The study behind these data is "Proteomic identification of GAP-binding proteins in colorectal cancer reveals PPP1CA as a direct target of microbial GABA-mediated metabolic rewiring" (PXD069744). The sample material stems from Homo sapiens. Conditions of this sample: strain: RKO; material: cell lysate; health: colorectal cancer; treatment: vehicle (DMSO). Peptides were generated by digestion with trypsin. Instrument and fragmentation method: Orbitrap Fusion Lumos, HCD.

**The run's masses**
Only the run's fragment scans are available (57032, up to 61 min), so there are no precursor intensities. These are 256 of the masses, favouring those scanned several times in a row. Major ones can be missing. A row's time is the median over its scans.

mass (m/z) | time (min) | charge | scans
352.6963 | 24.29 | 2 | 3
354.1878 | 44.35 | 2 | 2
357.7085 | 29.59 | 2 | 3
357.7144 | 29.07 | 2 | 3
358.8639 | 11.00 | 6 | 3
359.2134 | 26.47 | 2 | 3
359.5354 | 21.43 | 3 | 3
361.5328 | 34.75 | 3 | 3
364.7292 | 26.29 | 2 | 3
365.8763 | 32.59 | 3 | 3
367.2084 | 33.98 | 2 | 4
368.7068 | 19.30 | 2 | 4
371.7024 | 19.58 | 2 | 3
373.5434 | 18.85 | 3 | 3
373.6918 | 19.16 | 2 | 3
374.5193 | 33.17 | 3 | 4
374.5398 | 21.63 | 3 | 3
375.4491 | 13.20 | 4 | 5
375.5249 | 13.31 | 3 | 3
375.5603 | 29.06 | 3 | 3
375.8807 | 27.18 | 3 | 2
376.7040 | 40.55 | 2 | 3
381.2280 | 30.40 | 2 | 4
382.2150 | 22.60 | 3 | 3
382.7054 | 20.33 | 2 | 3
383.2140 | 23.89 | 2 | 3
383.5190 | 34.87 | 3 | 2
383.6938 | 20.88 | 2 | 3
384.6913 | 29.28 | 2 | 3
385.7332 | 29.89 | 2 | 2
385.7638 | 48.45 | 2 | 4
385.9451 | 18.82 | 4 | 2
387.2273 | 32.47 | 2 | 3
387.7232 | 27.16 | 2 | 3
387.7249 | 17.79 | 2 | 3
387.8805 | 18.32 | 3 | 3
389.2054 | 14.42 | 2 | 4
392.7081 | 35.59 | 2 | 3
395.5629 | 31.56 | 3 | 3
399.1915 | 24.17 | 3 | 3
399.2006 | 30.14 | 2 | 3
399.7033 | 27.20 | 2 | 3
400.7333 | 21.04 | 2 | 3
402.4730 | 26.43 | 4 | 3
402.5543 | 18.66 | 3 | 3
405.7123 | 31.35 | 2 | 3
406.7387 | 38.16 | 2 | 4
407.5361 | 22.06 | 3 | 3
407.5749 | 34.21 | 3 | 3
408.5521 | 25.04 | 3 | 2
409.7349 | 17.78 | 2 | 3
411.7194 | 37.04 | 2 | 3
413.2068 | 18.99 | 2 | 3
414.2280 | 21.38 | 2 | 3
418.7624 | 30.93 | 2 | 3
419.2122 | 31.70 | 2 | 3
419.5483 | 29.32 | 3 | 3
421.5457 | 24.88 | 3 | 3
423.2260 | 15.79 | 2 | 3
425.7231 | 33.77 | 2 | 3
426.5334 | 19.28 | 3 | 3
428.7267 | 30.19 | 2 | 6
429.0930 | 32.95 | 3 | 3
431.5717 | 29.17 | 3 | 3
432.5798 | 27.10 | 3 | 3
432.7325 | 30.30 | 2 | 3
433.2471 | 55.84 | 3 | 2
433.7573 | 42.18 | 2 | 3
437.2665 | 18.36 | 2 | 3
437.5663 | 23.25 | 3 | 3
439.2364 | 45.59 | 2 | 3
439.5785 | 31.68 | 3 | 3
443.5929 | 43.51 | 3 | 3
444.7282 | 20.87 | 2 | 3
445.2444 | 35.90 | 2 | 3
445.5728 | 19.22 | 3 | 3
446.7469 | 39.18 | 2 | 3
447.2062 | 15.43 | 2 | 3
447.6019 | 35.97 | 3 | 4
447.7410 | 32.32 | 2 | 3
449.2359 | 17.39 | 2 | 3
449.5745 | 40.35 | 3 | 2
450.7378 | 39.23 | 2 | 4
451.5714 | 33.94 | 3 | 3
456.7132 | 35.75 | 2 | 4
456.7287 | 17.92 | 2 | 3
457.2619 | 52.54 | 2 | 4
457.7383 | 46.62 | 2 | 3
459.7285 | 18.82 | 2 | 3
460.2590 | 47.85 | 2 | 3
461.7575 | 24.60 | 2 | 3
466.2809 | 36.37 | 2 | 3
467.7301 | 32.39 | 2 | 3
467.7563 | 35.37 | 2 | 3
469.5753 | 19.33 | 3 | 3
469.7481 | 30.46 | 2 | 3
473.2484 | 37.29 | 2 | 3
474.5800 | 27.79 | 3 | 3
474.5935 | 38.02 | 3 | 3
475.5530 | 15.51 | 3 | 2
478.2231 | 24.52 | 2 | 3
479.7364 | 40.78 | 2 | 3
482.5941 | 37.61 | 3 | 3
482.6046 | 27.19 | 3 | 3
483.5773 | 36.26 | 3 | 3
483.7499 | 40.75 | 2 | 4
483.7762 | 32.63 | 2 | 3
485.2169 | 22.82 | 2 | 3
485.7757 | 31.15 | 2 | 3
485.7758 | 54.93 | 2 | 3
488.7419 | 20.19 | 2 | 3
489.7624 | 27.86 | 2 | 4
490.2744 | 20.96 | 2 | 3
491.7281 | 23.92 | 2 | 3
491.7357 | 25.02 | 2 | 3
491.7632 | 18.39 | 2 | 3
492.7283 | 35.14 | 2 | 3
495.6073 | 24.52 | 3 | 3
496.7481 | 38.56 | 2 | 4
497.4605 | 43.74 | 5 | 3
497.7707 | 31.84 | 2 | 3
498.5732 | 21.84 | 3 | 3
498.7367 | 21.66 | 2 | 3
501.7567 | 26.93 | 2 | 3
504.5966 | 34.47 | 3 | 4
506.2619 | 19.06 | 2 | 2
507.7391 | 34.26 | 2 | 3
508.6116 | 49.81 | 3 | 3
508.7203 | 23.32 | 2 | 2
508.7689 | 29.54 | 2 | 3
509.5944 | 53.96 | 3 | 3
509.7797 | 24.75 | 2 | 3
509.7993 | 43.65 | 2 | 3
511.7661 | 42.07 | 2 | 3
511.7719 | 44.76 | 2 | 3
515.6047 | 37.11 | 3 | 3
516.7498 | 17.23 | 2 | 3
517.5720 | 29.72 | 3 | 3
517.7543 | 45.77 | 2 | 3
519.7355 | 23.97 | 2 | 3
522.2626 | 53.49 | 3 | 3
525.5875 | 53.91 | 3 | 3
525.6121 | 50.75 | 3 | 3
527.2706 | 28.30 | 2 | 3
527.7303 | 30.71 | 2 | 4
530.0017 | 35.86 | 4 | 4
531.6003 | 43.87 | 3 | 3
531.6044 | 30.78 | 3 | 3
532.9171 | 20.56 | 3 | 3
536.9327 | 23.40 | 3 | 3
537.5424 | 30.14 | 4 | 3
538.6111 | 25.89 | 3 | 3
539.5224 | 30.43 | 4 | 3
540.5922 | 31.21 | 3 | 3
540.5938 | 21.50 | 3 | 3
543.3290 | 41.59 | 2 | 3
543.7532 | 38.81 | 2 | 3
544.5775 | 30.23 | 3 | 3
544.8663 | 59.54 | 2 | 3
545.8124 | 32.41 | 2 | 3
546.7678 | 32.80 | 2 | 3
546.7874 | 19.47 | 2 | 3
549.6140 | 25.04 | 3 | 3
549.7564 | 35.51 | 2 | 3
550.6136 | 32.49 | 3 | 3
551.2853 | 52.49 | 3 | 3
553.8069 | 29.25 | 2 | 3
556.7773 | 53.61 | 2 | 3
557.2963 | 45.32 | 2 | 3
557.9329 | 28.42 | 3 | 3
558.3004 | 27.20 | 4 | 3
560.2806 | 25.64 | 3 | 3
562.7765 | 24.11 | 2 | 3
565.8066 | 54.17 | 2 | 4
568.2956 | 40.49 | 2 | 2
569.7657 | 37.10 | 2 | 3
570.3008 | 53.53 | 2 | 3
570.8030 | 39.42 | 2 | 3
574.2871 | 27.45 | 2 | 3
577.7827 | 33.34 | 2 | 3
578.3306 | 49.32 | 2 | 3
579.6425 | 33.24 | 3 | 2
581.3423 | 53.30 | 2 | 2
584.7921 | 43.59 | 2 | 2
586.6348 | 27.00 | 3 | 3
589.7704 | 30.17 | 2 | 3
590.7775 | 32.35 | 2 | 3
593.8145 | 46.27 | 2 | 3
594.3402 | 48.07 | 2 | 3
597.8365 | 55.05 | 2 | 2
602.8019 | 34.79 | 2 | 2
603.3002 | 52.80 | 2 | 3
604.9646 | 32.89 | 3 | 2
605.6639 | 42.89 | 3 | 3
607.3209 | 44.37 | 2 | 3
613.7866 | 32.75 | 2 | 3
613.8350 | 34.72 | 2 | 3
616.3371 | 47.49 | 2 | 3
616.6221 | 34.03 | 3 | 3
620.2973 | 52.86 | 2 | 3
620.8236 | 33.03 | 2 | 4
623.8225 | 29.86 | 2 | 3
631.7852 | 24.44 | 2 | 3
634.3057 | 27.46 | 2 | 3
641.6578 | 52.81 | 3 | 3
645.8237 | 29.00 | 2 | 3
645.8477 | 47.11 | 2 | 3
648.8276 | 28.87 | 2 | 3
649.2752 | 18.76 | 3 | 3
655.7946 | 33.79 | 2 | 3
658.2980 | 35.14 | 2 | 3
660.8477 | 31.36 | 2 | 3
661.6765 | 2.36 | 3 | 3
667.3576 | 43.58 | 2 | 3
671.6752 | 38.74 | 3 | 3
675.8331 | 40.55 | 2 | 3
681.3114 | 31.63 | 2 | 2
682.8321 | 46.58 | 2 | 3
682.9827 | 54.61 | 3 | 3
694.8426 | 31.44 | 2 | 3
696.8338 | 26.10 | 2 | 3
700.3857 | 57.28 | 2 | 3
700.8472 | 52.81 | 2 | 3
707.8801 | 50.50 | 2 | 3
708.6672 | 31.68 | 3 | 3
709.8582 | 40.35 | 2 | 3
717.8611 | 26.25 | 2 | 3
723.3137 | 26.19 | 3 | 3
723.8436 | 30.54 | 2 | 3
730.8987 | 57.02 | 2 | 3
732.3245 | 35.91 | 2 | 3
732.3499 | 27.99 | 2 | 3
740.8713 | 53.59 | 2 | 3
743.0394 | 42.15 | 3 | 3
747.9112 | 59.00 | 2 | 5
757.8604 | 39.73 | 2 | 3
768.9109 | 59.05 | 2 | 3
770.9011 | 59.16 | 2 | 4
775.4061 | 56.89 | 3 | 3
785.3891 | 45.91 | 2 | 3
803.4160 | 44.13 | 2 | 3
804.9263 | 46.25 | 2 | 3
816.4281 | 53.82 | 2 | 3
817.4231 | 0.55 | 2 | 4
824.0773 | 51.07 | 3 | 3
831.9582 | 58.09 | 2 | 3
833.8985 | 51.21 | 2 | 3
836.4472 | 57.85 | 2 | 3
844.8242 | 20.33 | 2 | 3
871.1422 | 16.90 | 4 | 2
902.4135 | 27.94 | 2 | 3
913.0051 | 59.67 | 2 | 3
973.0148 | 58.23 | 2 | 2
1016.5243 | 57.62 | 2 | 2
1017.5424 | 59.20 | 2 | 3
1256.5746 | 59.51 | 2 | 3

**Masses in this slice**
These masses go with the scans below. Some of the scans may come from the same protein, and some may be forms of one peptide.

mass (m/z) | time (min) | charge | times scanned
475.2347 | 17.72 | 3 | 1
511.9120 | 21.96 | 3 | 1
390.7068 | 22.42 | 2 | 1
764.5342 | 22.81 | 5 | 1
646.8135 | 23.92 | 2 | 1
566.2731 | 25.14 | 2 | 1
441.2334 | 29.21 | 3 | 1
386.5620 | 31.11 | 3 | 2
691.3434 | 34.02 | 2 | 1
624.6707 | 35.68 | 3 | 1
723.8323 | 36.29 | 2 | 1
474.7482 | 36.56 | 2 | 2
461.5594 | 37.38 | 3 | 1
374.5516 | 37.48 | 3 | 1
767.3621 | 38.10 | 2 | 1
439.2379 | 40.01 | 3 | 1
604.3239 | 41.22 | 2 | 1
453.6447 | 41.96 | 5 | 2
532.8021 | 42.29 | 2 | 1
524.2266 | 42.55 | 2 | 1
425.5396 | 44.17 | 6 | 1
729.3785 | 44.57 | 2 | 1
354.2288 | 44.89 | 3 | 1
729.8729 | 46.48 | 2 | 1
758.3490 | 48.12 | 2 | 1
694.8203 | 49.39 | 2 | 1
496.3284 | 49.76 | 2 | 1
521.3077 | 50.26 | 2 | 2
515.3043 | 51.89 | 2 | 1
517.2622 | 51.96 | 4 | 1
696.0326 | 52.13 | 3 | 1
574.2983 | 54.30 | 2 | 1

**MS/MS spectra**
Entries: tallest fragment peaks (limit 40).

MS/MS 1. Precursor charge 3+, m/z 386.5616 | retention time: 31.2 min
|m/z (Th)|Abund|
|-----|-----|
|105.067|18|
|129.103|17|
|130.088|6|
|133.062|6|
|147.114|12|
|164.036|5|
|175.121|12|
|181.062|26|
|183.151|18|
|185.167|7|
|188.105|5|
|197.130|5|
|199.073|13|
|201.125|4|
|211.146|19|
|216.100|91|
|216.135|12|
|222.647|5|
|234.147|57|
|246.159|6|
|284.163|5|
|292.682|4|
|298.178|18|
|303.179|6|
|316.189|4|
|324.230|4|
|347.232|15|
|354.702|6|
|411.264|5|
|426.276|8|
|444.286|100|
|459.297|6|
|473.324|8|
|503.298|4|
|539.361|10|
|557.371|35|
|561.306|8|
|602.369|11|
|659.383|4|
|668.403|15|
Best match: AGLNSLEAVKR
Confidence in the match: probable, 90%
From: Tropomyosin alpha-4 chain (TPM4, P67936)
Peak assignments:
* 175.121 = y1
* 473.324 = y4
* 602.369 = y5
* 292.682 = y5-H2O(2+)

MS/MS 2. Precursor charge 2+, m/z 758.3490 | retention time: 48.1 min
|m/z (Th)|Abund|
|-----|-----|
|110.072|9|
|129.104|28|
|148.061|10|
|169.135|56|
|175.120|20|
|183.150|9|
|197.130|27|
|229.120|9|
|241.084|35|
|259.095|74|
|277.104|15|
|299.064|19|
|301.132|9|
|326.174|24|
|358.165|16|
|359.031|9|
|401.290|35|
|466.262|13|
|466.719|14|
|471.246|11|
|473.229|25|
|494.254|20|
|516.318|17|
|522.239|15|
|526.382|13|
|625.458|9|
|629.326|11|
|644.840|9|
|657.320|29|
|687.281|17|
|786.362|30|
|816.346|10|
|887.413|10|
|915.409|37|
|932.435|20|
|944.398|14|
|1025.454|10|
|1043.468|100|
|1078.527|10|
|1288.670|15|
Best match: VWAHYEEQPVEE
Confidence in the match: confident, 99%
From: Staphylococcal nuclease domain-containing protein 1 (SND1, Q7KZF4)
Peak assignments:
* 148.061 = y1
* 277.104 = y2
* 473.229 = y4
* 494.254 = b4
* 657.320 = b5
* 786.362 = b6
* 915.409 = b7
* 1043.468 = b8
* 522.239 = b8(2+)
* 259.095 = y2-H2O
* 358.165 = y3-H2O
* 1025.454 = b8-H2O
* 466.262 = a4
* 629.326 = a5
* 887.413 = a7
* 169.135 = int. PV-CO
* 197.130 = int. PV
* 229.120 = int. VE
* 301.132 = int. HY
* 326.174 = int. PVE
* 110.072 = immonium H

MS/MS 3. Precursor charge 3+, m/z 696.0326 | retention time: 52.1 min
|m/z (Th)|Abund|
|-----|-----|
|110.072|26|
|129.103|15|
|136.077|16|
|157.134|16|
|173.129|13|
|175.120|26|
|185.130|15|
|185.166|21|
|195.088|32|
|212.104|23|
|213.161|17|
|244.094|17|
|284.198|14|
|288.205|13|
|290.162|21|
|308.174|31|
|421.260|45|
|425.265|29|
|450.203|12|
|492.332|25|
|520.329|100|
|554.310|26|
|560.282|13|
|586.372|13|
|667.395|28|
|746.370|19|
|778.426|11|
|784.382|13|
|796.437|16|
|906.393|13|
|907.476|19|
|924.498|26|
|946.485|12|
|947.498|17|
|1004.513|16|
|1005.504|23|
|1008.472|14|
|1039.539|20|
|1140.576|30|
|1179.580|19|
Best match: HGLLVPNNTTDQELQ[Deamidated]HIR
Confidence in the match: confident, 99%
From: Eukaryotic translation initiation factor 6 (EIF6, P56537)
Peak assignments:
* 175.120 = y1
* 288.205 = y2
* 425.265 = y3
* 554.310 = y4
* 667.395 = y5
* 796.437 = y6
* 924.498 = y7
* 1140.576 = y9
* 195.088 = b2
* 308.174 = b3
* 421.260 = b4
* 520.329 = b5
* 778.426 = y6-H2O
* 907.476 = y7-NH3
* 290.162 = b3-H2O
* 492.332 = a5
* 185.166 = int. LV-CO
* 212.104 = int. PN
* 213.161 = int. LV
* 244.094 = int. DQ
* 284.198 = int. GLL
* 110.072 = immonium H

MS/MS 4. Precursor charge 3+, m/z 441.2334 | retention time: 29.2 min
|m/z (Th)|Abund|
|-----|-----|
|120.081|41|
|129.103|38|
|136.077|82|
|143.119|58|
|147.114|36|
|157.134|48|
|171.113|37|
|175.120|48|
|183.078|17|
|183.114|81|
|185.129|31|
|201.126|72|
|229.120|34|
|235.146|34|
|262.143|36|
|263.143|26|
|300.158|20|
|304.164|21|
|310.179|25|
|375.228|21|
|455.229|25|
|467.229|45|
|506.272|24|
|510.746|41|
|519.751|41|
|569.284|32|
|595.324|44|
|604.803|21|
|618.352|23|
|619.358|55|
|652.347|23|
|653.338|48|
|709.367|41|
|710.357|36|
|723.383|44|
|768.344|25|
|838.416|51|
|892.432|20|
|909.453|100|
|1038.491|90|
Best match: IAVEAQ[Deamidated]NKYER
Confidence in the match: likely, 65%
Other possibilities: IAVEAQN[Deamidated]KYER [unlikely, 35%]
Same sequence; the site is what is uncertain.
From: Nucleoprotein TPR (TPR, P12270)
Peak assignments, assuming the first:
* 175.120 = y1
* 304.164 = y2
* 467.229 = y3
* 595.324 = y4
* 709.367 = y5
* 838.416 = y6
* 909.453 = y7
* 455.229 = y7(2+)
* 1038.491 = y8
* 519.751 = y8(2+)
* 569.284 = y9(2+)
* 604.803 = y10(2+)
* 185.129 = b2
* 892.432 = y7-NH3
* 510.746 = y8-H2O(2+)
* 157.134 = a2
* 143.119 = int. AV-CO
* 171.113 = int. AV
* 201.126 = int. VE-CO
* 229.120 = int. VE
* 300.158 = int. AVE
* 136.077 = immonium Y

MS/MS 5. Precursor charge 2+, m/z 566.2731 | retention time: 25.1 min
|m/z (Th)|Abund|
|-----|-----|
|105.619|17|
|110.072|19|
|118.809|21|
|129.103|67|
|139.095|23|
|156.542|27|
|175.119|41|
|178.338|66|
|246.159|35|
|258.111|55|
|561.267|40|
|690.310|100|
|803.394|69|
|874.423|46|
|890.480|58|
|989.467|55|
Best match: AADALEEQQ[Deamidated]R
Confidence in the match: possible, 55%
Other possibilities: AADALEEQ[Deamidated]QR [possible, 40%]
Same sequence; the site is what is uncertain.
From: Nuclear mitotic apparatus protein 1 (NUMA1, Q14980)
Peak assignments, assuming the first:
* 175.119 = y1
* 561.267 = y4
* 690.310 = y5
* 803.394 = y6
* 874.423 = y7
* 989.467 = y8
* 258.111 = b3

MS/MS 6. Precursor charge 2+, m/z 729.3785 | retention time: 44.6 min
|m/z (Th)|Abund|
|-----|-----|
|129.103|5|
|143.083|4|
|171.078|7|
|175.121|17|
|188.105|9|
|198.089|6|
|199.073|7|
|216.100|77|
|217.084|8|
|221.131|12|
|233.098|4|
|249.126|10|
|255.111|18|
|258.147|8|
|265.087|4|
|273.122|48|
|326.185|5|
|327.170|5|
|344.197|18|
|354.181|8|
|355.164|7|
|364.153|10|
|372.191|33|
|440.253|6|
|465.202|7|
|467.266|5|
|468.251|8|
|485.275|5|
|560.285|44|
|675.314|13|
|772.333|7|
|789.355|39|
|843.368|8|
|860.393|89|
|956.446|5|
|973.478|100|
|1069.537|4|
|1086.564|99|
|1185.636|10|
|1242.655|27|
Best match: NTGVILANDANAER
Confidence in the match: confident, 99%
From: 28S rRNA (cytosine(4447)-C(5))-methyltransferase (NOP2, P46087)
Peak assignments:
* 175.121 = y1
* 560.285 = y5
* 675.314 = y6
* 789.355 = y7
* 860.393 = y8
* 973.478 = y9
* 1086.564 = y10
* 1185.636 = y11
* 1242.655 = y12
* 216.100 = b2
* 273.122 = b3
* 372.191 = b4
* 485.275 = b5
* 772.333 = y7-NH3
* 843.368 = y8-NH3
* 956.446 = y9-NH3
* 1069.537 = y10-NH3
* 198.089 = b2-H2O
* 199.073 = b2-NH3
* 255.111 = b3-H2O
* 354.181 = b4-H2O
* 355.164 = b4-NH3
* 467.266 = b5-H2O
* 468.251 = b5-NH3
* 188.105 = a2
* 344.197 = a4
* 258.147 = int. TGV

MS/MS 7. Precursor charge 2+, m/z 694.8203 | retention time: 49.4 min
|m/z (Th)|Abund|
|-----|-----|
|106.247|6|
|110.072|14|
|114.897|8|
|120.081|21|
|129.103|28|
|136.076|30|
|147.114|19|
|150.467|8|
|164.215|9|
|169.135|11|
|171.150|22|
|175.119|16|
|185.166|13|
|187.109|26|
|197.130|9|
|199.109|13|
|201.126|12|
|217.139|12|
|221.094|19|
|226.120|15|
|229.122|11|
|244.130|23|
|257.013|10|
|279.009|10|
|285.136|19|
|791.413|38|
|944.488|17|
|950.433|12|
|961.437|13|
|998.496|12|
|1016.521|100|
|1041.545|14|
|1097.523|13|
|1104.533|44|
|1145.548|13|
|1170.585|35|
Best match: unknown

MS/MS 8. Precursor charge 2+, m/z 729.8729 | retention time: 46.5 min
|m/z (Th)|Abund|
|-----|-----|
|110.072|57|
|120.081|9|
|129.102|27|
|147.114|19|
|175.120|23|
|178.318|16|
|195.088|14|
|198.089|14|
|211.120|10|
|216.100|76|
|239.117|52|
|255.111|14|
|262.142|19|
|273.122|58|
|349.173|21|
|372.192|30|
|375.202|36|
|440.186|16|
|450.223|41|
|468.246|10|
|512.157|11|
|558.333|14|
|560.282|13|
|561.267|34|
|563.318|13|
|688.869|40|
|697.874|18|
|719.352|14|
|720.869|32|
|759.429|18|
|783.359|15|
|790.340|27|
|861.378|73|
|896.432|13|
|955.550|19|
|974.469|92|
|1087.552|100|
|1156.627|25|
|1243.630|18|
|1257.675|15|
Relative to scan 6, this peptide measures about 0.99 Da heavier. Shared peaks include scan 6's b2, b3, b4 and y1. Shifted by that mass: that scan's y5 to 561.267, y7 to 790.340, y8 to 861.378, y9 to 974.469, y10 to 1087.552.
Best match: NTGVILANDAN[Deamidated]AER
Confidence in the match: probable, 90%
Other possibilities: NTGVILAN[Deamidated]DANAER [unlikely, 5%]
Same sequence; the site is what is uncertain.
From: 28S rRNA (cytosine(4447)-C(5))-methyltransferase (NOP2, P46087)
Peak assignments, assuming the first:
* 175.120 = y1
* 375.202 = y3
* 561.267 = y5
* 790.340 = y7
* 861.378 = y8
* 974.469 = y9
* 1087.552 = y10
* 1243.630 = y12
* 216.100 = b2
* 273.122 = b3
* 372.192 = b4
* 198.089 = b2-H2O
* 255.111 = b3-H2O
* 468.246 = b5-NH3
* 720.869 = precursor-H2O(2+)

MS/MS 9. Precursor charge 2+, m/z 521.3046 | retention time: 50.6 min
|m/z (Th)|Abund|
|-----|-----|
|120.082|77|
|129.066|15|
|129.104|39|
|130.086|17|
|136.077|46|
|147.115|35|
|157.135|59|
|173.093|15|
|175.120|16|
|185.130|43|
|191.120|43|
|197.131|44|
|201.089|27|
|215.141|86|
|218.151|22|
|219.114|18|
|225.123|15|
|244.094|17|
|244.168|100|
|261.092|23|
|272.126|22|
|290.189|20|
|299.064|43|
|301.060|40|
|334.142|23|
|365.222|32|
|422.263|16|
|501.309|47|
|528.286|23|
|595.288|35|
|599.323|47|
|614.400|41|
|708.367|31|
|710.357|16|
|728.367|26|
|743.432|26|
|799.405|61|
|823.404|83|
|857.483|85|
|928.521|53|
Best match: LANELSGLPK
Confidence in the match: confident, 99%
From: Polypeptide N-acetylgalactosaminyltransferase 12 (GALNT12, Q8IXK2)
Peak assignments:
* 147.115 = y1
* 244.168 = y2
* 501.309 = y5
* 614.400 = y6
* 743.432 = y7
* 857.483 = y8
* 928.521 = y9
* 185.130 = b2
* 129.104 = y1-H2O
* 130.086 = y1-NH3
* 157.135 = a2

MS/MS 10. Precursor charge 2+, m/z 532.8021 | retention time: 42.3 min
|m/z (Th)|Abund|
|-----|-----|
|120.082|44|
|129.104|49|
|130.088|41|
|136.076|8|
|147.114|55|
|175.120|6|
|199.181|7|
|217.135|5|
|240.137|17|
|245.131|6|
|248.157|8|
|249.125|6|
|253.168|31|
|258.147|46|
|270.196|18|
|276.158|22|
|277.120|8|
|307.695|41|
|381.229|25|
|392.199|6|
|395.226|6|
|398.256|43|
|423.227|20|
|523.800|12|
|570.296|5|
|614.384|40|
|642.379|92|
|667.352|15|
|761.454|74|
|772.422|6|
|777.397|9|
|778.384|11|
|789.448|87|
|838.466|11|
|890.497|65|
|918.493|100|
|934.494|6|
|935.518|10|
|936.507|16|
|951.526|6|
Best match: LRQPFFQ[Deamidated]K
Confidence in the match: confident, 99%
From: Protein SET (SET, Q01105) (or a close relative)
Peak assignments:
* 147.114 = y1
* 276.158 = y2
* 423.227 = y3
* 570.296 = y4
* 667.352 = y5
* 270.196 = b2
* 398.256 = b3
* 248.157 = b4(2+)
* 642.379 = b5
* 789.448 = b6
* 395.226 = b6(2+)
* 918.493 = b7
* 129.104 = y1-H2O
* 130.088 = y1-NH3
* 258.147 = y2-H2O
* 778.384 = y6-NH3
* 934.494 = y7-NH3
* 253.168 = b2-NH3
* 381.229 = b3-NH3
* 772.422 = b6-NH3
* 614.384 = a5
* 761.454 = a6
* 890.497 = a7
* 523.800 = precursor-H2O(2+)
* 217.135 = int. PF-CO
* 245.131 = int. PF
* 249.125 = int. FQ[Deamidated]-CO
* 277.120 = int. FQ[Deamidated]
* 392.199 = int. PFF
* 120.082 = immonium F

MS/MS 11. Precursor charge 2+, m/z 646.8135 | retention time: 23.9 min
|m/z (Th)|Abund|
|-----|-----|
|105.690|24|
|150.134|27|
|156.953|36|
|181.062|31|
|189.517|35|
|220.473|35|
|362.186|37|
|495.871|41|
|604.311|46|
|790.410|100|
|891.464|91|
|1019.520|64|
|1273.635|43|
Best match: DSAQTSVTQ[Deamidated]AQR
Confidence in the match: possible, 45%
Other possibilities: DSAQTSVTQAQ[Deamidated]R [possible, 40%]; something else [unlikely, 15%]
Same sequence; the site is what is uncertain.
From: Nuclear mitotic apparatus protein 1 (NUMA1, Q14980)
Peak assignments, assuming the first:
* 604.311 = y5
* 790.410 = y7
* 891.464 = y8
* 1019.520 = y9

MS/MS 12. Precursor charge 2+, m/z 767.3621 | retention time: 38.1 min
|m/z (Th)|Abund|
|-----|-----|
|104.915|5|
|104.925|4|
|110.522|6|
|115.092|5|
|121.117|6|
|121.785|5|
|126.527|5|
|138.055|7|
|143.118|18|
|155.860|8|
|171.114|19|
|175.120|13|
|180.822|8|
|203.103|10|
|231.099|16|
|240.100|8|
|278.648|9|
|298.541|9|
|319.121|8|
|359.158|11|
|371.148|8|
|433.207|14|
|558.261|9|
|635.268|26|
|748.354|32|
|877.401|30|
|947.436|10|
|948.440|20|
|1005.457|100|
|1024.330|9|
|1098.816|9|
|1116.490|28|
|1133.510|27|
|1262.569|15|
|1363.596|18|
Best match: AVTEQGAELSN[Deamidated]EER
Confidence in the match: confident, 98%
From: 14-3-3 protein theta (YWHAQ, P27348)
Peak assignments:
* 175.120 = y1
* 433.207 = y3
* 635.268 = y5
* 748.354 = y6
* 877.401 = y7
* 948.440 = y8
* 1005.457 = y9
* 1133.510 = y10
* 1262.569 = y11
* 1363.596 = y12
* 171.114 = b2
* 1116.490 = y10-NH3
* 558.261 = y10-H2O(2+)
* 143.118 = a2
* 203.103 = int. TE-CO
* 231.099 = int. TE
* 359.158 = int. TEQ

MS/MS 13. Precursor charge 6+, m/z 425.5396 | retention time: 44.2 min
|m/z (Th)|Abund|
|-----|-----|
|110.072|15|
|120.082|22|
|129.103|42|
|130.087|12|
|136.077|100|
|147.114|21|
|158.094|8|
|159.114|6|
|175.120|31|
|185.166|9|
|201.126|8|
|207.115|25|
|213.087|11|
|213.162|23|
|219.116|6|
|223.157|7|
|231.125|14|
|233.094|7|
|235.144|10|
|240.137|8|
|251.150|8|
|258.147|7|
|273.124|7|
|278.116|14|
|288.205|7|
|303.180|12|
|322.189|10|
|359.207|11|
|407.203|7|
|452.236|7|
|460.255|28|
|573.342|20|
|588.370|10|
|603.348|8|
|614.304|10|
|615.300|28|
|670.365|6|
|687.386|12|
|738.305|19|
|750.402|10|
Best match: none found

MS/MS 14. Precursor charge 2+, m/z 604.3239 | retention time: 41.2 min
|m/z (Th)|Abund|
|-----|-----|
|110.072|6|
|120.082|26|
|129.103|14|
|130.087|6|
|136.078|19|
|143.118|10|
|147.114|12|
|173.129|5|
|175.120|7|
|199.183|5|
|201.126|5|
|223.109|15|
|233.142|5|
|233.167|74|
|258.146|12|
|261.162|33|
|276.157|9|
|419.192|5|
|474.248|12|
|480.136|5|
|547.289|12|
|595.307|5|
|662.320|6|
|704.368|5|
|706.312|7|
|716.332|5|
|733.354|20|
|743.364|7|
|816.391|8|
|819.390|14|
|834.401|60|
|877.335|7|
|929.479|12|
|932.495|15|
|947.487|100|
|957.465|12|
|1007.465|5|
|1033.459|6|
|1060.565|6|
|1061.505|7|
Best match: FILTADRDEK
Confidence in the match: confident, 99%
From: tRNA (guanine-N(7)-)-methyltransferase non-catalytic subunit WDR4 (WDR4, P57081)
Peak assignments:
* 147.114 = y1
* 276.157 = y2
* 547.289 = y4
* 662.320 = y5
* 733.354 = y6
* 834.401 = y7
* 947.487 = y8
* 474.248 = y8(2+)
* 1060.565 = y9
* 261.162 = b2
* 932.495 = b8
* 129.103 = y1-H2O
* 130.087 = y1-NH3
* 258.146 = y2-H2O
* 716.332 = y6-NH3
* 816.391 = y7-H2O
* 929.479 = y8-H2O
* 233.167 = a2
* 120.082 = immonium F

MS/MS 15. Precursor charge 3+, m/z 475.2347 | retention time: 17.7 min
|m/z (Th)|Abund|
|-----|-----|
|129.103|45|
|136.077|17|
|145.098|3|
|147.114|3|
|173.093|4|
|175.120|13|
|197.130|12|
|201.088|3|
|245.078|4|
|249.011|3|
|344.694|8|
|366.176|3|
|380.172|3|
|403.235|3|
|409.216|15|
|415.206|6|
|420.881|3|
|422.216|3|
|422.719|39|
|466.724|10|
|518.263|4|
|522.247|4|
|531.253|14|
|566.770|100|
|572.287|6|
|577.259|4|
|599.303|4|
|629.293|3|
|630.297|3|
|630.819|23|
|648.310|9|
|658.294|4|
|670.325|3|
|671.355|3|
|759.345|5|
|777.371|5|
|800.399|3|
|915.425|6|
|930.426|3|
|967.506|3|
Best match: YKAEDEVQ[Deamidated]RER
Confidence in the match: probable, 95%
From: Heat shock 70 kDa protein 1A (HSPA1A, P0DMV8)
Peak assignments:
* 175.120 = y1
* 344.694 = y5(2+)
* 409.216 = y6(2+)
* 531.253 = y8(2+)
* 566.770 = y9(2+)
* 630.819 = y10(2+)
* 420.881 = y10(3+)
* 572.287 = y4-NH3
* 671.355 = y5-NH3
* 800.399 = y6-NH3
* 915.425 = y7-NH3
* 522.247 = y8-H2O(2+)
* 173.093 = int. AE-CO
* 201.088 = int. AE
* 245.078 = int. ED
* 136.077 = immonium Y

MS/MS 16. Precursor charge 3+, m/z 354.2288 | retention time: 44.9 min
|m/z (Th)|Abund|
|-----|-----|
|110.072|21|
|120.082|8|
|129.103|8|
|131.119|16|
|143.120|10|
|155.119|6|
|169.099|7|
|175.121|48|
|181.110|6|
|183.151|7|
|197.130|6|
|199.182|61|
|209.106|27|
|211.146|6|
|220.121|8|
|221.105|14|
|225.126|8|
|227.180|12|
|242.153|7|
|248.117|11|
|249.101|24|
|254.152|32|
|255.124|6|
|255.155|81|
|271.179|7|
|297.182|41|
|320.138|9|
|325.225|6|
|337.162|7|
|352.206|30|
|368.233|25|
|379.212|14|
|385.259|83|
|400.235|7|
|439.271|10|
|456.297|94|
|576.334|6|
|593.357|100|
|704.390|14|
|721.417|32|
Best match: LLLQHAPLR
Confidence in the match: confident, 99%
From: Testis-expressed protein 10 (TEX10, Q9NXF1)
Peak assignments:
* 175.121 = y1
* 385.259 = y3
* 456.297 = y4
* 593.357 = y5
* 297.182 = y5(2+)
* 721.417 = y6
* 227.180 = b2
* 271.179 = y2-NH3
* 368.233 = y3-NH3
* 439.271 = y4-NH3
* 576.334 = y5-NH3
* 704.390 = y6-NH3
* 199.182 = a2
* 169.099 = int. AP
* 181.110 = int. HA-CO
* 183.151 = int. PL-CO
* 209.106 = int. HA
* 211.146 = int. PL
* 242.153 = int. LQ
* 379.212 = int. LQH
* 110.072 = immonium H

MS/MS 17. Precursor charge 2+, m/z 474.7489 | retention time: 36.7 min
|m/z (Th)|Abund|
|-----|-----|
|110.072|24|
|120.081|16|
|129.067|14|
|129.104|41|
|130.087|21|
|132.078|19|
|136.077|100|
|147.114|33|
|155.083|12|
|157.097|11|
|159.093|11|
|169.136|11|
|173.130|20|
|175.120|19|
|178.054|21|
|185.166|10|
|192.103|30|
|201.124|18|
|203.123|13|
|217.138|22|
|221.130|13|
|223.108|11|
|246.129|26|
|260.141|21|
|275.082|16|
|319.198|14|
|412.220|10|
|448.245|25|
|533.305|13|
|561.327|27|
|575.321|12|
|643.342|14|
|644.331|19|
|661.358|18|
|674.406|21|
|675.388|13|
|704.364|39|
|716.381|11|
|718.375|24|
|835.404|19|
Best match: NC[Carbamidomethyl]LLETAK
Confidence in the match: probable, 90%
From: Rho-associated protein kinase 2 (ROCK2, O75116)
Peak assignments:
* 147.114 = y1
* 319.198 = y3
* 448.245 = y4
* 561.327 = y5
* 674.406 = y6
* 275.082 = b2
* 129.104 = y1-H2O
* 130.087 = y1-NH3
* 201.124 = y2-NH3

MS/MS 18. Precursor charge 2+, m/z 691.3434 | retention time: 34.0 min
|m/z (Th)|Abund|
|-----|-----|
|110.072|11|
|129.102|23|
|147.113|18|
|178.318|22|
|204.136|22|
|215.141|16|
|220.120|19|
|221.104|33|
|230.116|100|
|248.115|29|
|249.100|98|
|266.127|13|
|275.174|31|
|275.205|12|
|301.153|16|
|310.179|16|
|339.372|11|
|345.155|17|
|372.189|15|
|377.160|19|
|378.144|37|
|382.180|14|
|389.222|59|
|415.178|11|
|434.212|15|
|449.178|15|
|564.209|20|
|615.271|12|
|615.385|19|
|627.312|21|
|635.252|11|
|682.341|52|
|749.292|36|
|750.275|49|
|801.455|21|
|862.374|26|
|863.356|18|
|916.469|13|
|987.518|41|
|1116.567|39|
Best match: QHEADADLINAGK
Confidence in the match: confident, 99%
From: Succinyl-CoA:3-ketoacid coenzyme A transferase 1, mitochondrial (OXCT1, P55809)
Peak assignments:
* 147.113 = y1
* 204.136 = y2
* 275.174 = y3
* 389.222 = y4
* 615.385 = y6
* 801.455 = y8
* 916.469 = y9
* 987.518 = y10
* 1116.567 = y11
* 627.312 = y12(2+)
* 266.127 = b2
* 129.102 = y1-H2O
* 372.189 = y4-NH3
* 248.115 = b2-H2O
* 249.100 = b2-NH3
* 377.160 = b3-H2O
* 378.144 = b3-NH3
* 449.178 = b4-NH3
* 564.209 = b5-NH3
* 635.252 = b6-NH3
* 749.292 = b7-H2O
* 750.275 = b7-NH3
* 862.374 = b8-H2O
* 863.356 = b8-NH3
* 682.341 = precursor-H2O(2+)
* 110.072 = immonium H

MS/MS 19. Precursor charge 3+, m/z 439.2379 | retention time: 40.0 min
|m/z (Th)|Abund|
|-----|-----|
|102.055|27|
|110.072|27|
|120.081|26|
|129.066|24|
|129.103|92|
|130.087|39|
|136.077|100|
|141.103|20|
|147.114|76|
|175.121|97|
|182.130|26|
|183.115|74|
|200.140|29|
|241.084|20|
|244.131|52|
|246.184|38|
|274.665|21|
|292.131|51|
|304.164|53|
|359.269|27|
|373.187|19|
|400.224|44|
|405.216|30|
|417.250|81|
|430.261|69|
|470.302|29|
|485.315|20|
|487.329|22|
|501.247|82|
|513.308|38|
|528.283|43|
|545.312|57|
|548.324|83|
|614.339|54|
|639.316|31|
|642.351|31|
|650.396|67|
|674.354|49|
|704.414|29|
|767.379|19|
Best match: KDGVLEEQIER
Confidence in the match: confident, 99%
From: Nuclear cap-binding protein subunit 1 (NCBP1, Q09161)
Peak assignments:
* 175.121 = y1
* 304.164 = y2
* 417.250 = y3
* 545.312 = y4
* 674.354 = y5
* 244.131 = b2
* 400.224 = b4
* 513.308 = b5
* 642.351 = b6
* 528.283 = y4-NH3
* 485.315 = a5
* 102.055 = immonium E

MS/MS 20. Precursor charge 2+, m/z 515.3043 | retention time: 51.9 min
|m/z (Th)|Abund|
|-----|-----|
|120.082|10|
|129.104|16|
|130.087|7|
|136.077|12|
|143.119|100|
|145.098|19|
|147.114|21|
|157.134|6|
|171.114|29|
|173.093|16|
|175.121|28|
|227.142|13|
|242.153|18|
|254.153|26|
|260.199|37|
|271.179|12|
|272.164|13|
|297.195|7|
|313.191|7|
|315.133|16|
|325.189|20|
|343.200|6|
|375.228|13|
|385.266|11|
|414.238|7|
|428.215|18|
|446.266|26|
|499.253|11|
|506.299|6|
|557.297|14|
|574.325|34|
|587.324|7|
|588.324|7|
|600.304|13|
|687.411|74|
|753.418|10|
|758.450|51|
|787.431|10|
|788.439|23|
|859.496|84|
Best match: GITALQADIK
Confidence in the match: confident, 99%
From: Polyribonucleotide nucleotidyltransferase 1, mitochondrial (PNPT1, Q8TCS8)
Peak assignments:
* 147.114 = y1
* 260.199 = y2
* 375.228 = y3
* 446.266 = y4
* 574.325 = y5
* 687.411 = y6
* 758.450 = y7
* 859.496 = y8
* 171.114 = b2
* 272.164 = b3
* 343.200 = b4
* 129.104 = y1-H2O
* 130.087 = y1-NH3
* 557.297 = y5-NH3
* 254.153 = b3-H2O
* 325.189 = b4-H2O
* 143.119 = a2
* 506.299 = precursor-H2O(2+)
* 145.098 = int. TA-CO
* 173.093 = int. TA
* 242.153 = int. LQ
* 313.191 = int. ALQ
* 315.133 = int. QAD
* 414.238 = int. TALQ
* 428.215 = int. LQAD

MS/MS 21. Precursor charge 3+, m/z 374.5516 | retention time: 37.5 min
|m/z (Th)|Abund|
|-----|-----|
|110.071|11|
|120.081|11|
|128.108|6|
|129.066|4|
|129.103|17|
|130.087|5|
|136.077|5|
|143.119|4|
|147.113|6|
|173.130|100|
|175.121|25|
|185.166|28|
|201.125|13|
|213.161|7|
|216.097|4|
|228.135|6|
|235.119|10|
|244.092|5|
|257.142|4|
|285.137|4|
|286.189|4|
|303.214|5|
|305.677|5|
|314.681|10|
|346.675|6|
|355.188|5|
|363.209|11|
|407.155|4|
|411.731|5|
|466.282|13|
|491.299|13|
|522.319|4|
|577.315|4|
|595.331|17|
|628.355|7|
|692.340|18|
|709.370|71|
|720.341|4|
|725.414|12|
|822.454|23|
Best match: SIVLNEYKR
Confidence in the match: confident, 99%
From: Polyribonucleotide nucleotidyltransferase 1, mitochondrial (PNPT1, Q8TCS8)
Peak assignments:
* 175.121 = y1
* 303.214 = y2
* 466.282 = y3
* 595.331 = y4
* 709.370 = y5
* 355.188 = y5(2+)
* 822.454 = y6
* 411.731 = y6(2+)
* 201.125 = b2
* 286.189 = y2-NH3
* 577.315 = y4-H2O
* 692.340 = y5-NH3
* 346.675 = y5-NH3(2+)
* 173.130 = a2
* 185.166 = int. IV-CO
* 213.161 = int. IV
* 228.135 = int. LN
* 136.077 = immonium Y

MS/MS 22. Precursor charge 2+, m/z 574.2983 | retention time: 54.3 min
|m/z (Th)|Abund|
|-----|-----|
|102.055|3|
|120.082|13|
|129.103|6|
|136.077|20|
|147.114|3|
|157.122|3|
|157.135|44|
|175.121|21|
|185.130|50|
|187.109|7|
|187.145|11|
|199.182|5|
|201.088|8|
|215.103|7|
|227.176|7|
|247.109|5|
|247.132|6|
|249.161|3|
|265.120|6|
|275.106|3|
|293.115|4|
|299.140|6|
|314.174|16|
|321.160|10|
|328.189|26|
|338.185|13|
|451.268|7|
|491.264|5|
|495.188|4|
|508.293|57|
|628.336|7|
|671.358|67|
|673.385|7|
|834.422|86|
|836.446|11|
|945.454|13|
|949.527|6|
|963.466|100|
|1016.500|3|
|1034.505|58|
Best match: LAEYYGLYR
Confidence in the match: confident, 99%
From: Large ribosomal subunit protein mL38 (MRPL38, Q96DV4)
Peak assignments:
* 175.121 = y1
* 338.185 = y2
* 451.268 = y3
* 508.293 = y4
* 671.358 = y5
* 834.422 = y6
* 963.466 = y7
* 1034.505 = y8
* 185.130 = b2
* 314.174 = b3
* 321.160 = y2-NH3
* 491.264 = y4-NH3
* 945.454 = y7-H2O
* 1016.500 = y8-H2O
* 157.135 = a2
* 201.088 = int. AE
* 265.120 = int. EY-CO
* 275.106 = int. EY-H2O
* 293.115 = int. EY
* 102.055 = immonium E
* 136.077 = immonium Y

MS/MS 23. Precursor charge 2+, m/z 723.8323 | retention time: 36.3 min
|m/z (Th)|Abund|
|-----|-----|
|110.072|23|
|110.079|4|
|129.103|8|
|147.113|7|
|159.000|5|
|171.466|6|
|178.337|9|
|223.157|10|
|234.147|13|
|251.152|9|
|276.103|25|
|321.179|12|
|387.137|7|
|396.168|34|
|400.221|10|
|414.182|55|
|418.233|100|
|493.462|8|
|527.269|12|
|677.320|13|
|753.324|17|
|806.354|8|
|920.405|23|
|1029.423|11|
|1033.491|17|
Best match: EFHLNESGDPSSK
Confidence in the match: confident, 99%
From: Protein SET (SET, Q01105) (or a close relative)
Peak assignments:
* 147.113 = y1
* 234.147 = y2
* 321.179 = y3
* 418.233 = y4
* 677.320 = y7
* 806.354 = y8
* 920.405 = y9
* 1033.491 = y10
* 414.182 = b3
* 527.269 = b4
* 1029.423 = b9
* 129.103 = y1-H2O
* 400.221 = y4-H2O
* 396.168 = b3-H2O
* 753.324 = b6-NH3
* 223.157 = int. HL-CO
* 251.152 = int. HL
* 110.072 = immonium H

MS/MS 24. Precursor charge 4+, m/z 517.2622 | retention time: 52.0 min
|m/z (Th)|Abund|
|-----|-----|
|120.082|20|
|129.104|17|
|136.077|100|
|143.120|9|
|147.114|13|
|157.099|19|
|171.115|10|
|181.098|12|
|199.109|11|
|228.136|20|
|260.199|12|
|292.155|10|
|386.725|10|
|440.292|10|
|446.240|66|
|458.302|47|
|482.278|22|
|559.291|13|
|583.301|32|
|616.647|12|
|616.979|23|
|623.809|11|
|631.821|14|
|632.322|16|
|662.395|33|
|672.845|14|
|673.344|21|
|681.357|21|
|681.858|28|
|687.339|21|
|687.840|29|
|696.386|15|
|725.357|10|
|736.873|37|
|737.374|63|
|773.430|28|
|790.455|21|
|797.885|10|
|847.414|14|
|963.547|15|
Best match: LGDVGM[Carbamidomethyl]AELC[Carbamidomethyl]PGLLHPSSR
Confidence in the match: unlikely, 20%
Other possibilities: [Carbamidomethyl]-LGDVGMAELC[Carbamidomethyl]PGLLHPSSR [unlikely, 10%]; something else [likely, 70%]
Same sequence; the site is what is uncertain.
From: Ribonuclease inhibitor (RNH1, P13489), if the peptide is right
Peak assignments, assuming the first:
* 446.240 = y4
* 583.301 = y5
* 292.155 = y5(2+)
* 696.386 = y6
* 963.547 = y9
* 482.278 = y9(2+)
* 171.115 = b2
* 143.120 = a2

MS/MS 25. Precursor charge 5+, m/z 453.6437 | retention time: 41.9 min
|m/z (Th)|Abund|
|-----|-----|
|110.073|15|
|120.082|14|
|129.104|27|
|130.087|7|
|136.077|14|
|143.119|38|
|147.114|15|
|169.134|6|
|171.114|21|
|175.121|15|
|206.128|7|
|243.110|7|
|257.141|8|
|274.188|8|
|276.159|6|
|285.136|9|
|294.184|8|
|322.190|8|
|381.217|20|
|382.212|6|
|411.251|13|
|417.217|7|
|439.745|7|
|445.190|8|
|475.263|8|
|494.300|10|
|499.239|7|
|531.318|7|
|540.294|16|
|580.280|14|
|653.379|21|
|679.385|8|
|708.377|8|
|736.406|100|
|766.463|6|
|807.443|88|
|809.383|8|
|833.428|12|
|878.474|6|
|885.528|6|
Best match: HFVDSHHQ[Deamidated]KPVNAIIEHVR
Confidence in the match: possible, 45%
Other possibilities: HFVDSHHQKPVN[Deamidated]AIIEHVR [unlikely, 25%]; HFVDSHHQKPVNAIIEHVR isolated at M+1 [unlikely, 10%]; something else [unlikely, 20%]
From: Staphylococcal nuclease domain-containing protein 1 (SND1, Q7KZF4)
Peak assignments, assuming the first:
* 175.121 = y1
* 274.188 = y2
* 411.251 = y3
* 206.128 = y3(2+)
* 540.294 = y4
* 653.379 = y5
* 766.463 = y6
* 285.136 = b2
* 499.239 = b4
* 257.141 = a2
* 382.212 = int. PVNA
* 110.073 = immonium H
* 120.082 = immonium F

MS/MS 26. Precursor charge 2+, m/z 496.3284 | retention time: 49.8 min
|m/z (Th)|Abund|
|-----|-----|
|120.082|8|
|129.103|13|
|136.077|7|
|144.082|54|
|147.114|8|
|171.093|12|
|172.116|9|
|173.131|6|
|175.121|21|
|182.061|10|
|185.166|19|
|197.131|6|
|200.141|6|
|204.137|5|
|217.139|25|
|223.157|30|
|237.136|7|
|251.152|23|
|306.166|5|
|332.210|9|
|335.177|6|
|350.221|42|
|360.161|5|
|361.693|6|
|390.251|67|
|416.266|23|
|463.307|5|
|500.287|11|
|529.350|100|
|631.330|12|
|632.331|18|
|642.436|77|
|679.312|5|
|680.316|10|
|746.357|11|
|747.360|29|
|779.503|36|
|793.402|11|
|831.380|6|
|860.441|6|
Best match: LVHIIGALR
Confidence in the match: confident, 99%
From: Transmembrane protein 43 (TMEM43, Q9BTV4)
Peak assignments:
* 175.121 = y1
* 416.266 = y4
* 529.350 = y5
* 642.436 = y6
* 779.503 = y7
* 390.251 = y7(2+)
* 350.221 = b3
* 463.307 = b4
* 332.210 = b3-H2O
* 185.166 = a2
* 223.157 = int. HI-CO
* 237.136 = int. VH
* 251.152 = int. HI

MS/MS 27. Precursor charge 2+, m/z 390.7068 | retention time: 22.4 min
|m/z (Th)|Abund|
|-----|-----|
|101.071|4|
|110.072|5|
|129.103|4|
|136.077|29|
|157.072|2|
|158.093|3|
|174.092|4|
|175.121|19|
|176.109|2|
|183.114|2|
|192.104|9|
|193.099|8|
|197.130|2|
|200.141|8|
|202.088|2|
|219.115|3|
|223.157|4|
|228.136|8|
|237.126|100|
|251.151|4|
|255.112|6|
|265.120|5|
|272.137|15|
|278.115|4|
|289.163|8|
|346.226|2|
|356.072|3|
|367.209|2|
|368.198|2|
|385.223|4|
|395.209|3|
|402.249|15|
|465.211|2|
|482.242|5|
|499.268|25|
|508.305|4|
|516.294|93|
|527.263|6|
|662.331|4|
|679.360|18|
Best match: TYANGVR
Confidence in the match: possible, 60%
Other possibilities: TYNAGVR [unlikely, 5%]; something else [unlikely, 35%]
The order of two neighbouring residues is in doubt.
From: Unconventional myosin-VIIb (MYO7B, Q6PIF6), if the peptide is right
Peak assignments, assuming the first:
* 175.121 = y1
* 516.294 = y5
* 679.360 = y6
* 265.120 = b2
* 158.093 = y1-NH3
* 499.268 = y5-NH3
* 662.331 = y6-NH3
* 237.126 = a2
* 136.077 = immonium Y

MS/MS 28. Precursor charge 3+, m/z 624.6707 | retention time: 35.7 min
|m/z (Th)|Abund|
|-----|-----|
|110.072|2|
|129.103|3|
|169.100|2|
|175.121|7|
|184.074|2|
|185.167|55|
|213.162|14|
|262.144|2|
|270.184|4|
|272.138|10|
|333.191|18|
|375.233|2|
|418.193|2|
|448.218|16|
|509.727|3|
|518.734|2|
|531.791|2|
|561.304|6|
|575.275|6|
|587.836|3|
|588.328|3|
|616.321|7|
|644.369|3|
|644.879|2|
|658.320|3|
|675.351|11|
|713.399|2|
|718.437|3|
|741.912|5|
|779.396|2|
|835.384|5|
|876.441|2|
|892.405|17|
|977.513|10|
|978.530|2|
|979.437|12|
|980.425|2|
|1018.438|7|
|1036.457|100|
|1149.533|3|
Best match: GLPVTRVIGSGC[Carbamidomethyl]NLDSAR
Confidence in the match: confident, 99%
From: L-lactate dehydrogenase C chain (LDHC, P07864)
Peak assignments:
* 175.121 = y1
* 333.191 = y3
* 448.218 = y4
* 561.304 = y5
* 675.351 = y6
* 835.384 = y7
* 418.193 = y7(2+)
* 892.405 = y8
* 979.437 = y9
* 1036.457 = y10
* 518.734 = y10(2+)
* 1149.533 = y11
* 575.275 = y11(2+)
* 658.320 = y6-NH3
* 1018.438 = y10-H2O
* 509.727 = y10-H2O(2+)
* 185.167 = int. VI-CO
* 213.162 = int. VI
* 270.184 = int. VIG

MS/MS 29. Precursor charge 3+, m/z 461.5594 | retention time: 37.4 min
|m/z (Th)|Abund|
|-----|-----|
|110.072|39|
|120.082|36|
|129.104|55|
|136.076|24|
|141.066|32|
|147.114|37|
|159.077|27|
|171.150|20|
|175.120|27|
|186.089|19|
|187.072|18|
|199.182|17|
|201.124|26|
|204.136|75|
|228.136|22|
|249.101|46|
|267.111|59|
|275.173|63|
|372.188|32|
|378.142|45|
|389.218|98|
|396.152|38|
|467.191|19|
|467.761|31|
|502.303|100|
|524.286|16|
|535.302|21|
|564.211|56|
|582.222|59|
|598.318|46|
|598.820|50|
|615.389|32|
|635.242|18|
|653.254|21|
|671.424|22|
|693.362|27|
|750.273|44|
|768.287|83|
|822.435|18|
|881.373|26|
Compared with scan 18, this peptide measures about 0.98 Da heavier. Shared peaks include scan 18's y1, y2, y3, y4 and y6. Shifted by that mass: that scan's b2 to 267.111.
Best match: Q[Deamidated]HEADADLINAGK
Confidence in the match: confident, 99%
From: Succinyl-CoA:3-ketoacid coenzyme A transferase 1, mitochondrial (OXCT1, P55809)
Peak assignments:
* 147.114 = y1
* 204.136 = y2
* 275.173 = y3
* 389.218 = y4
* 502.303 = y5
* 615.389 = y6
* 267.111 = b2
* 396.152 = b3
* 467.191 = b4
* 582.222 = b5
* 653.254 = b6
* 768.287 = b7
* 881.373 = b8
* 129.104 = y1-H2O
* 372.188 = y4-NH3
* 249.101 = b2-H2O
* 378.142 = b3-H2O
* 564.211 = b5-H2O
* 635.242 = b6-H2O
* 750.273 = b7-H2O
* 159.077 = int. AD-CO
* 186.089 = int. NA
* 187.072 = int. AD
* 228.136 = int. IN
* 110.072 = immonium H

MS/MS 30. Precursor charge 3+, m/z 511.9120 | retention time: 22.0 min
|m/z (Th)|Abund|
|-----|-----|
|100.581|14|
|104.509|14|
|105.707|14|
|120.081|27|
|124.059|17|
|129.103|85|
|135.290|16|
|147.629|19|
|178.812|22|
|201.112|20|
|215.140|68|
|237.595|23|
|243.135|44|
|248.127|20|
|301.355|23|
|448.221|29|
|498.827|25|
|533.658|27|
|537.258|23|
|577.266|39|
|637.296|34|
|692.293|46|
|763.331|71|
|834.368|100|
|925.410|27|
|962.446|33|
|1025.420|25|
Best match: LEEAEKAADESE[Carbamidomethyl]R
Confidence in the match: likely, 70%
Other possibilities: something else [unlikely, 30%]
From: Tropomyosin alpha-4 chain (TPM4, P67936) (or a close relative), if the peptide is right
Peak assignments:
* 448.221 = y3
* 577.266 = y4
* 692.293 = y5
* 763.331 = y6
* 834.368 = y7
* 243.135 = b2
* 537.258 = y9-H2O(2+)
* 637.296 = y11-H2O(2+)
* 215.140 = a2

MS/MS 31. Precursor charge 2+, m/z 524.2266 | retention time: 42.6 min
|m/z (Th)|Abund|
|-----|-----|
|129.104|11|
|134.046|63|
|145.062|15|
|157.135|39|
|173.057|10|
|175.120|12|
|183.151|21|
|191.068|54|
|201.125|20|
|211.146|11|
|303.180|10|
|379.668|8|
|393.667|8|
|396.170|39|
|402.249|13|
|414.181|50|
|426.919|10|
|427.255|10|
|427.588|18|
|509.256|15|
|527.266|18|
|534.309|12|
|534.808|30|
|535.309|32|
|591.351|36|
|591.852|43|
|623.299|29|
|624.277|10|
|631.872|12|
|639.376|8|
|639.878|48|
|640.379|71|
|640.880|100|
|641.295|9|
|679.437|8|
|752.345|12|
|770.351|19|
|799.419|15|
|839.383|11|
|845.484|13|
Best match: EFHLNESGD
Confidence in the match: confident, 99%
From: Protein SET (SET, Q01105) (or a close relative)
Peak assignments:
* 134.046 = y1
* 191.068 = y2
* 414.181 = b3
* 527.266 = b4
* 770.351 = b6
* 173.057 = y2-H2O
* 396.170 = b3-H2O
* 509.256 = b4-H2O
* 623.299 = b5-H2O
* 624.277 = b5-NH3
* 752.345 = b6-H2O
* 839.383 = b7-H2O

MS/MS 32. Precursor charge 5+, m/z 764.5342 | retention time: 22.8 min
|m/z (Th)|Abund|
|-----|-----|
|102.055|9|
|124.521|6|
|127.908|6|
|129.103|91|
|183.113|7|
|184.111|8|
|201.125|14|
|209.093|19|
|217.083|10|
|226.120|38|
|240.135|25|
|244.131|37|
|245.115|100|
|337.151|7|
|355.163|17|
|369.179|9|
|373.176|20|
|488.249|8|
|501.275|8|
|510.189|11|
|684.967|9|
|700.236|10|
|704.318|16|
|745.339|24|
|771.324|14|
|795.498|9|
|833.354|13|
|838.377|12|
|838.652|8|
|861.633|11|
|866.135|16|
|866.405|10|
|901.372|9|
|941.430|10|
Best match: no reliable match

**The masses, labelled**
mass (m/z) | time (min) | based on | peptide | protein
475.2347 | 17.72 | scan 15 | YKAEDEVQ[Deamidated]RER | HSPA1A
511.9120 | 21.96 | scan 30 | LEEAEKAADESE[Carbamidomethyl]R (uncertain) | TPM4 (or a close relative), if the peptide is right
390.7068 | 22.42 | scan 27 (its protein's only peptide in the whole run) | TYANGVR (uncertain) | MYO7B, if the peptide is right (rests on one peptide)
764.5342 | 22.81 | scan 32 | unknown | -
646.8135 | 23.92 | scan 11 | DSAQTSVTQ[Deamidated]AQR (site uncertain) | NUMA1
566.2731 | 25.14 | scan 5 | AADALEEQQ[Deamidated]R (site uncertain) | NUMA1
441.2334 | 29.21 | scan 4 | IAVEAQ[Deamidated]NKYER (site uncertain) | TPR
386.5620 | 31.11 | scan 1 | AGLNSLEAVKR | TPM4
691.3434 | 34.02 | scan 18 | QHEADADLINAGK | OXCT1
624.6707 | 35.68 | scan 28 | GLPVTRVIGSGC[Carbamidomethyl]NLDSAR | LDHC
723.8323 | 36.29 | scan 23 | EFHLNESGDPSSK | SET (or a close relative)
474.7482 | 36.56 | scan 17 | NC[Carbamidomethyl]LLETAK | ROCK2
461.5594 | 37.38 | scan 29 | Q[Deamidated]HEADADLINAGK | OXCT1
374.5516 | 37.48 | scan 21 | SIVLNEYKR | PNPT1
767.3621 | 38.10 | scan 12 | AVTEQGAELSN[Deamidated]EER | YWHAQ
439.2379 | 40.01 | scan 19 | KDGVLEEQIER | NCBP1
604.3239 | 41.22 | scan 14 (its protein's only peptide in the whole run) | FILTADRDEK | WDR4 (rests on one peptide)
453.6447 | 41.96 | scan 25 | HFVDSHHQ[Deamidated]KPVNAIIEHVR (modification uncertain) | SND1
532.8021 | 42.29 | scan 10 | LRQPFFQ[Deamidated]K | SET (or a close relative)
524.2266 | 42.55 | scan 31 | EFHLNESGD | SET (or a close relative)
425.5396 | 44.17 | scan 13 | unknown | -
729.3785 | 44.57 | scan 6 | NTGVILANDANAER | NOP2
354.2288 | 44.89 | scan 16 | LLLQHAPLR | TEX10
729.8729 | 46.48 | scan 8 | NTGVILANDAN[Deamidated]AER (site uncertain) | NOP2
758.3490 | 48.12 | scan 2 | VWAHYEEQPVEE | SND1
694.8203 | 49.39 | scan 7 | unknown | -
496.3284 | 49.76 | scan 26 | LVHIIGALR | TMEM43
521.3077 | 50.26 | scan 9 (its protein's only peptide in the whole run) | LANELSGLPK | GALNT12 (rests on one peptide)
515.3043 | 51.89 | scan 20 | GITALQADIK | PNPT1
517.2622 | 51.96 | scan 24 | LGDVGM[Carbamidomethyl]AELC[Carbamidomethyl]PGLLHPSSR (only a guess) | RNH1, if the peptide is right
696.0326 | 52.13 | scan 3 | HGLLVPNNTTDQELQ[Deamidated]HIR | EIF6
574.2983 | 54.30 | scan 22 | LAEYYGLYR | MRPL38

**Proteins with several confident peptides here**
- Scans 2 and 25: 2 peptides of Staphylococcal nuclease domain-containing protein 1 (SND1, Q7KZF4). These scans cover residues 185-203 and 657-668 of its 910 residues.
- Scans 5 and 11: 2 peptides of Nuclear mitotic apparatus protein 1 (NUMA1, Q14980). These scans cover residues 632-643 and 725-734 of its 2115 residues.
- Scans 10, 23 and 31: 3 peptides of Protein SET (SET, Q01105). These scans cover residues 76-83 and 155-167 of its 290 residues. Each could also come from a close relative.
- Scans 20 and 21: 2 peptides of Polyribonucleotide nucleotidyltransferase 1, mitochondrial (PNPT1, Q8TCS8). These scans cover residues 350-358 and 553-562 of its 783 residues.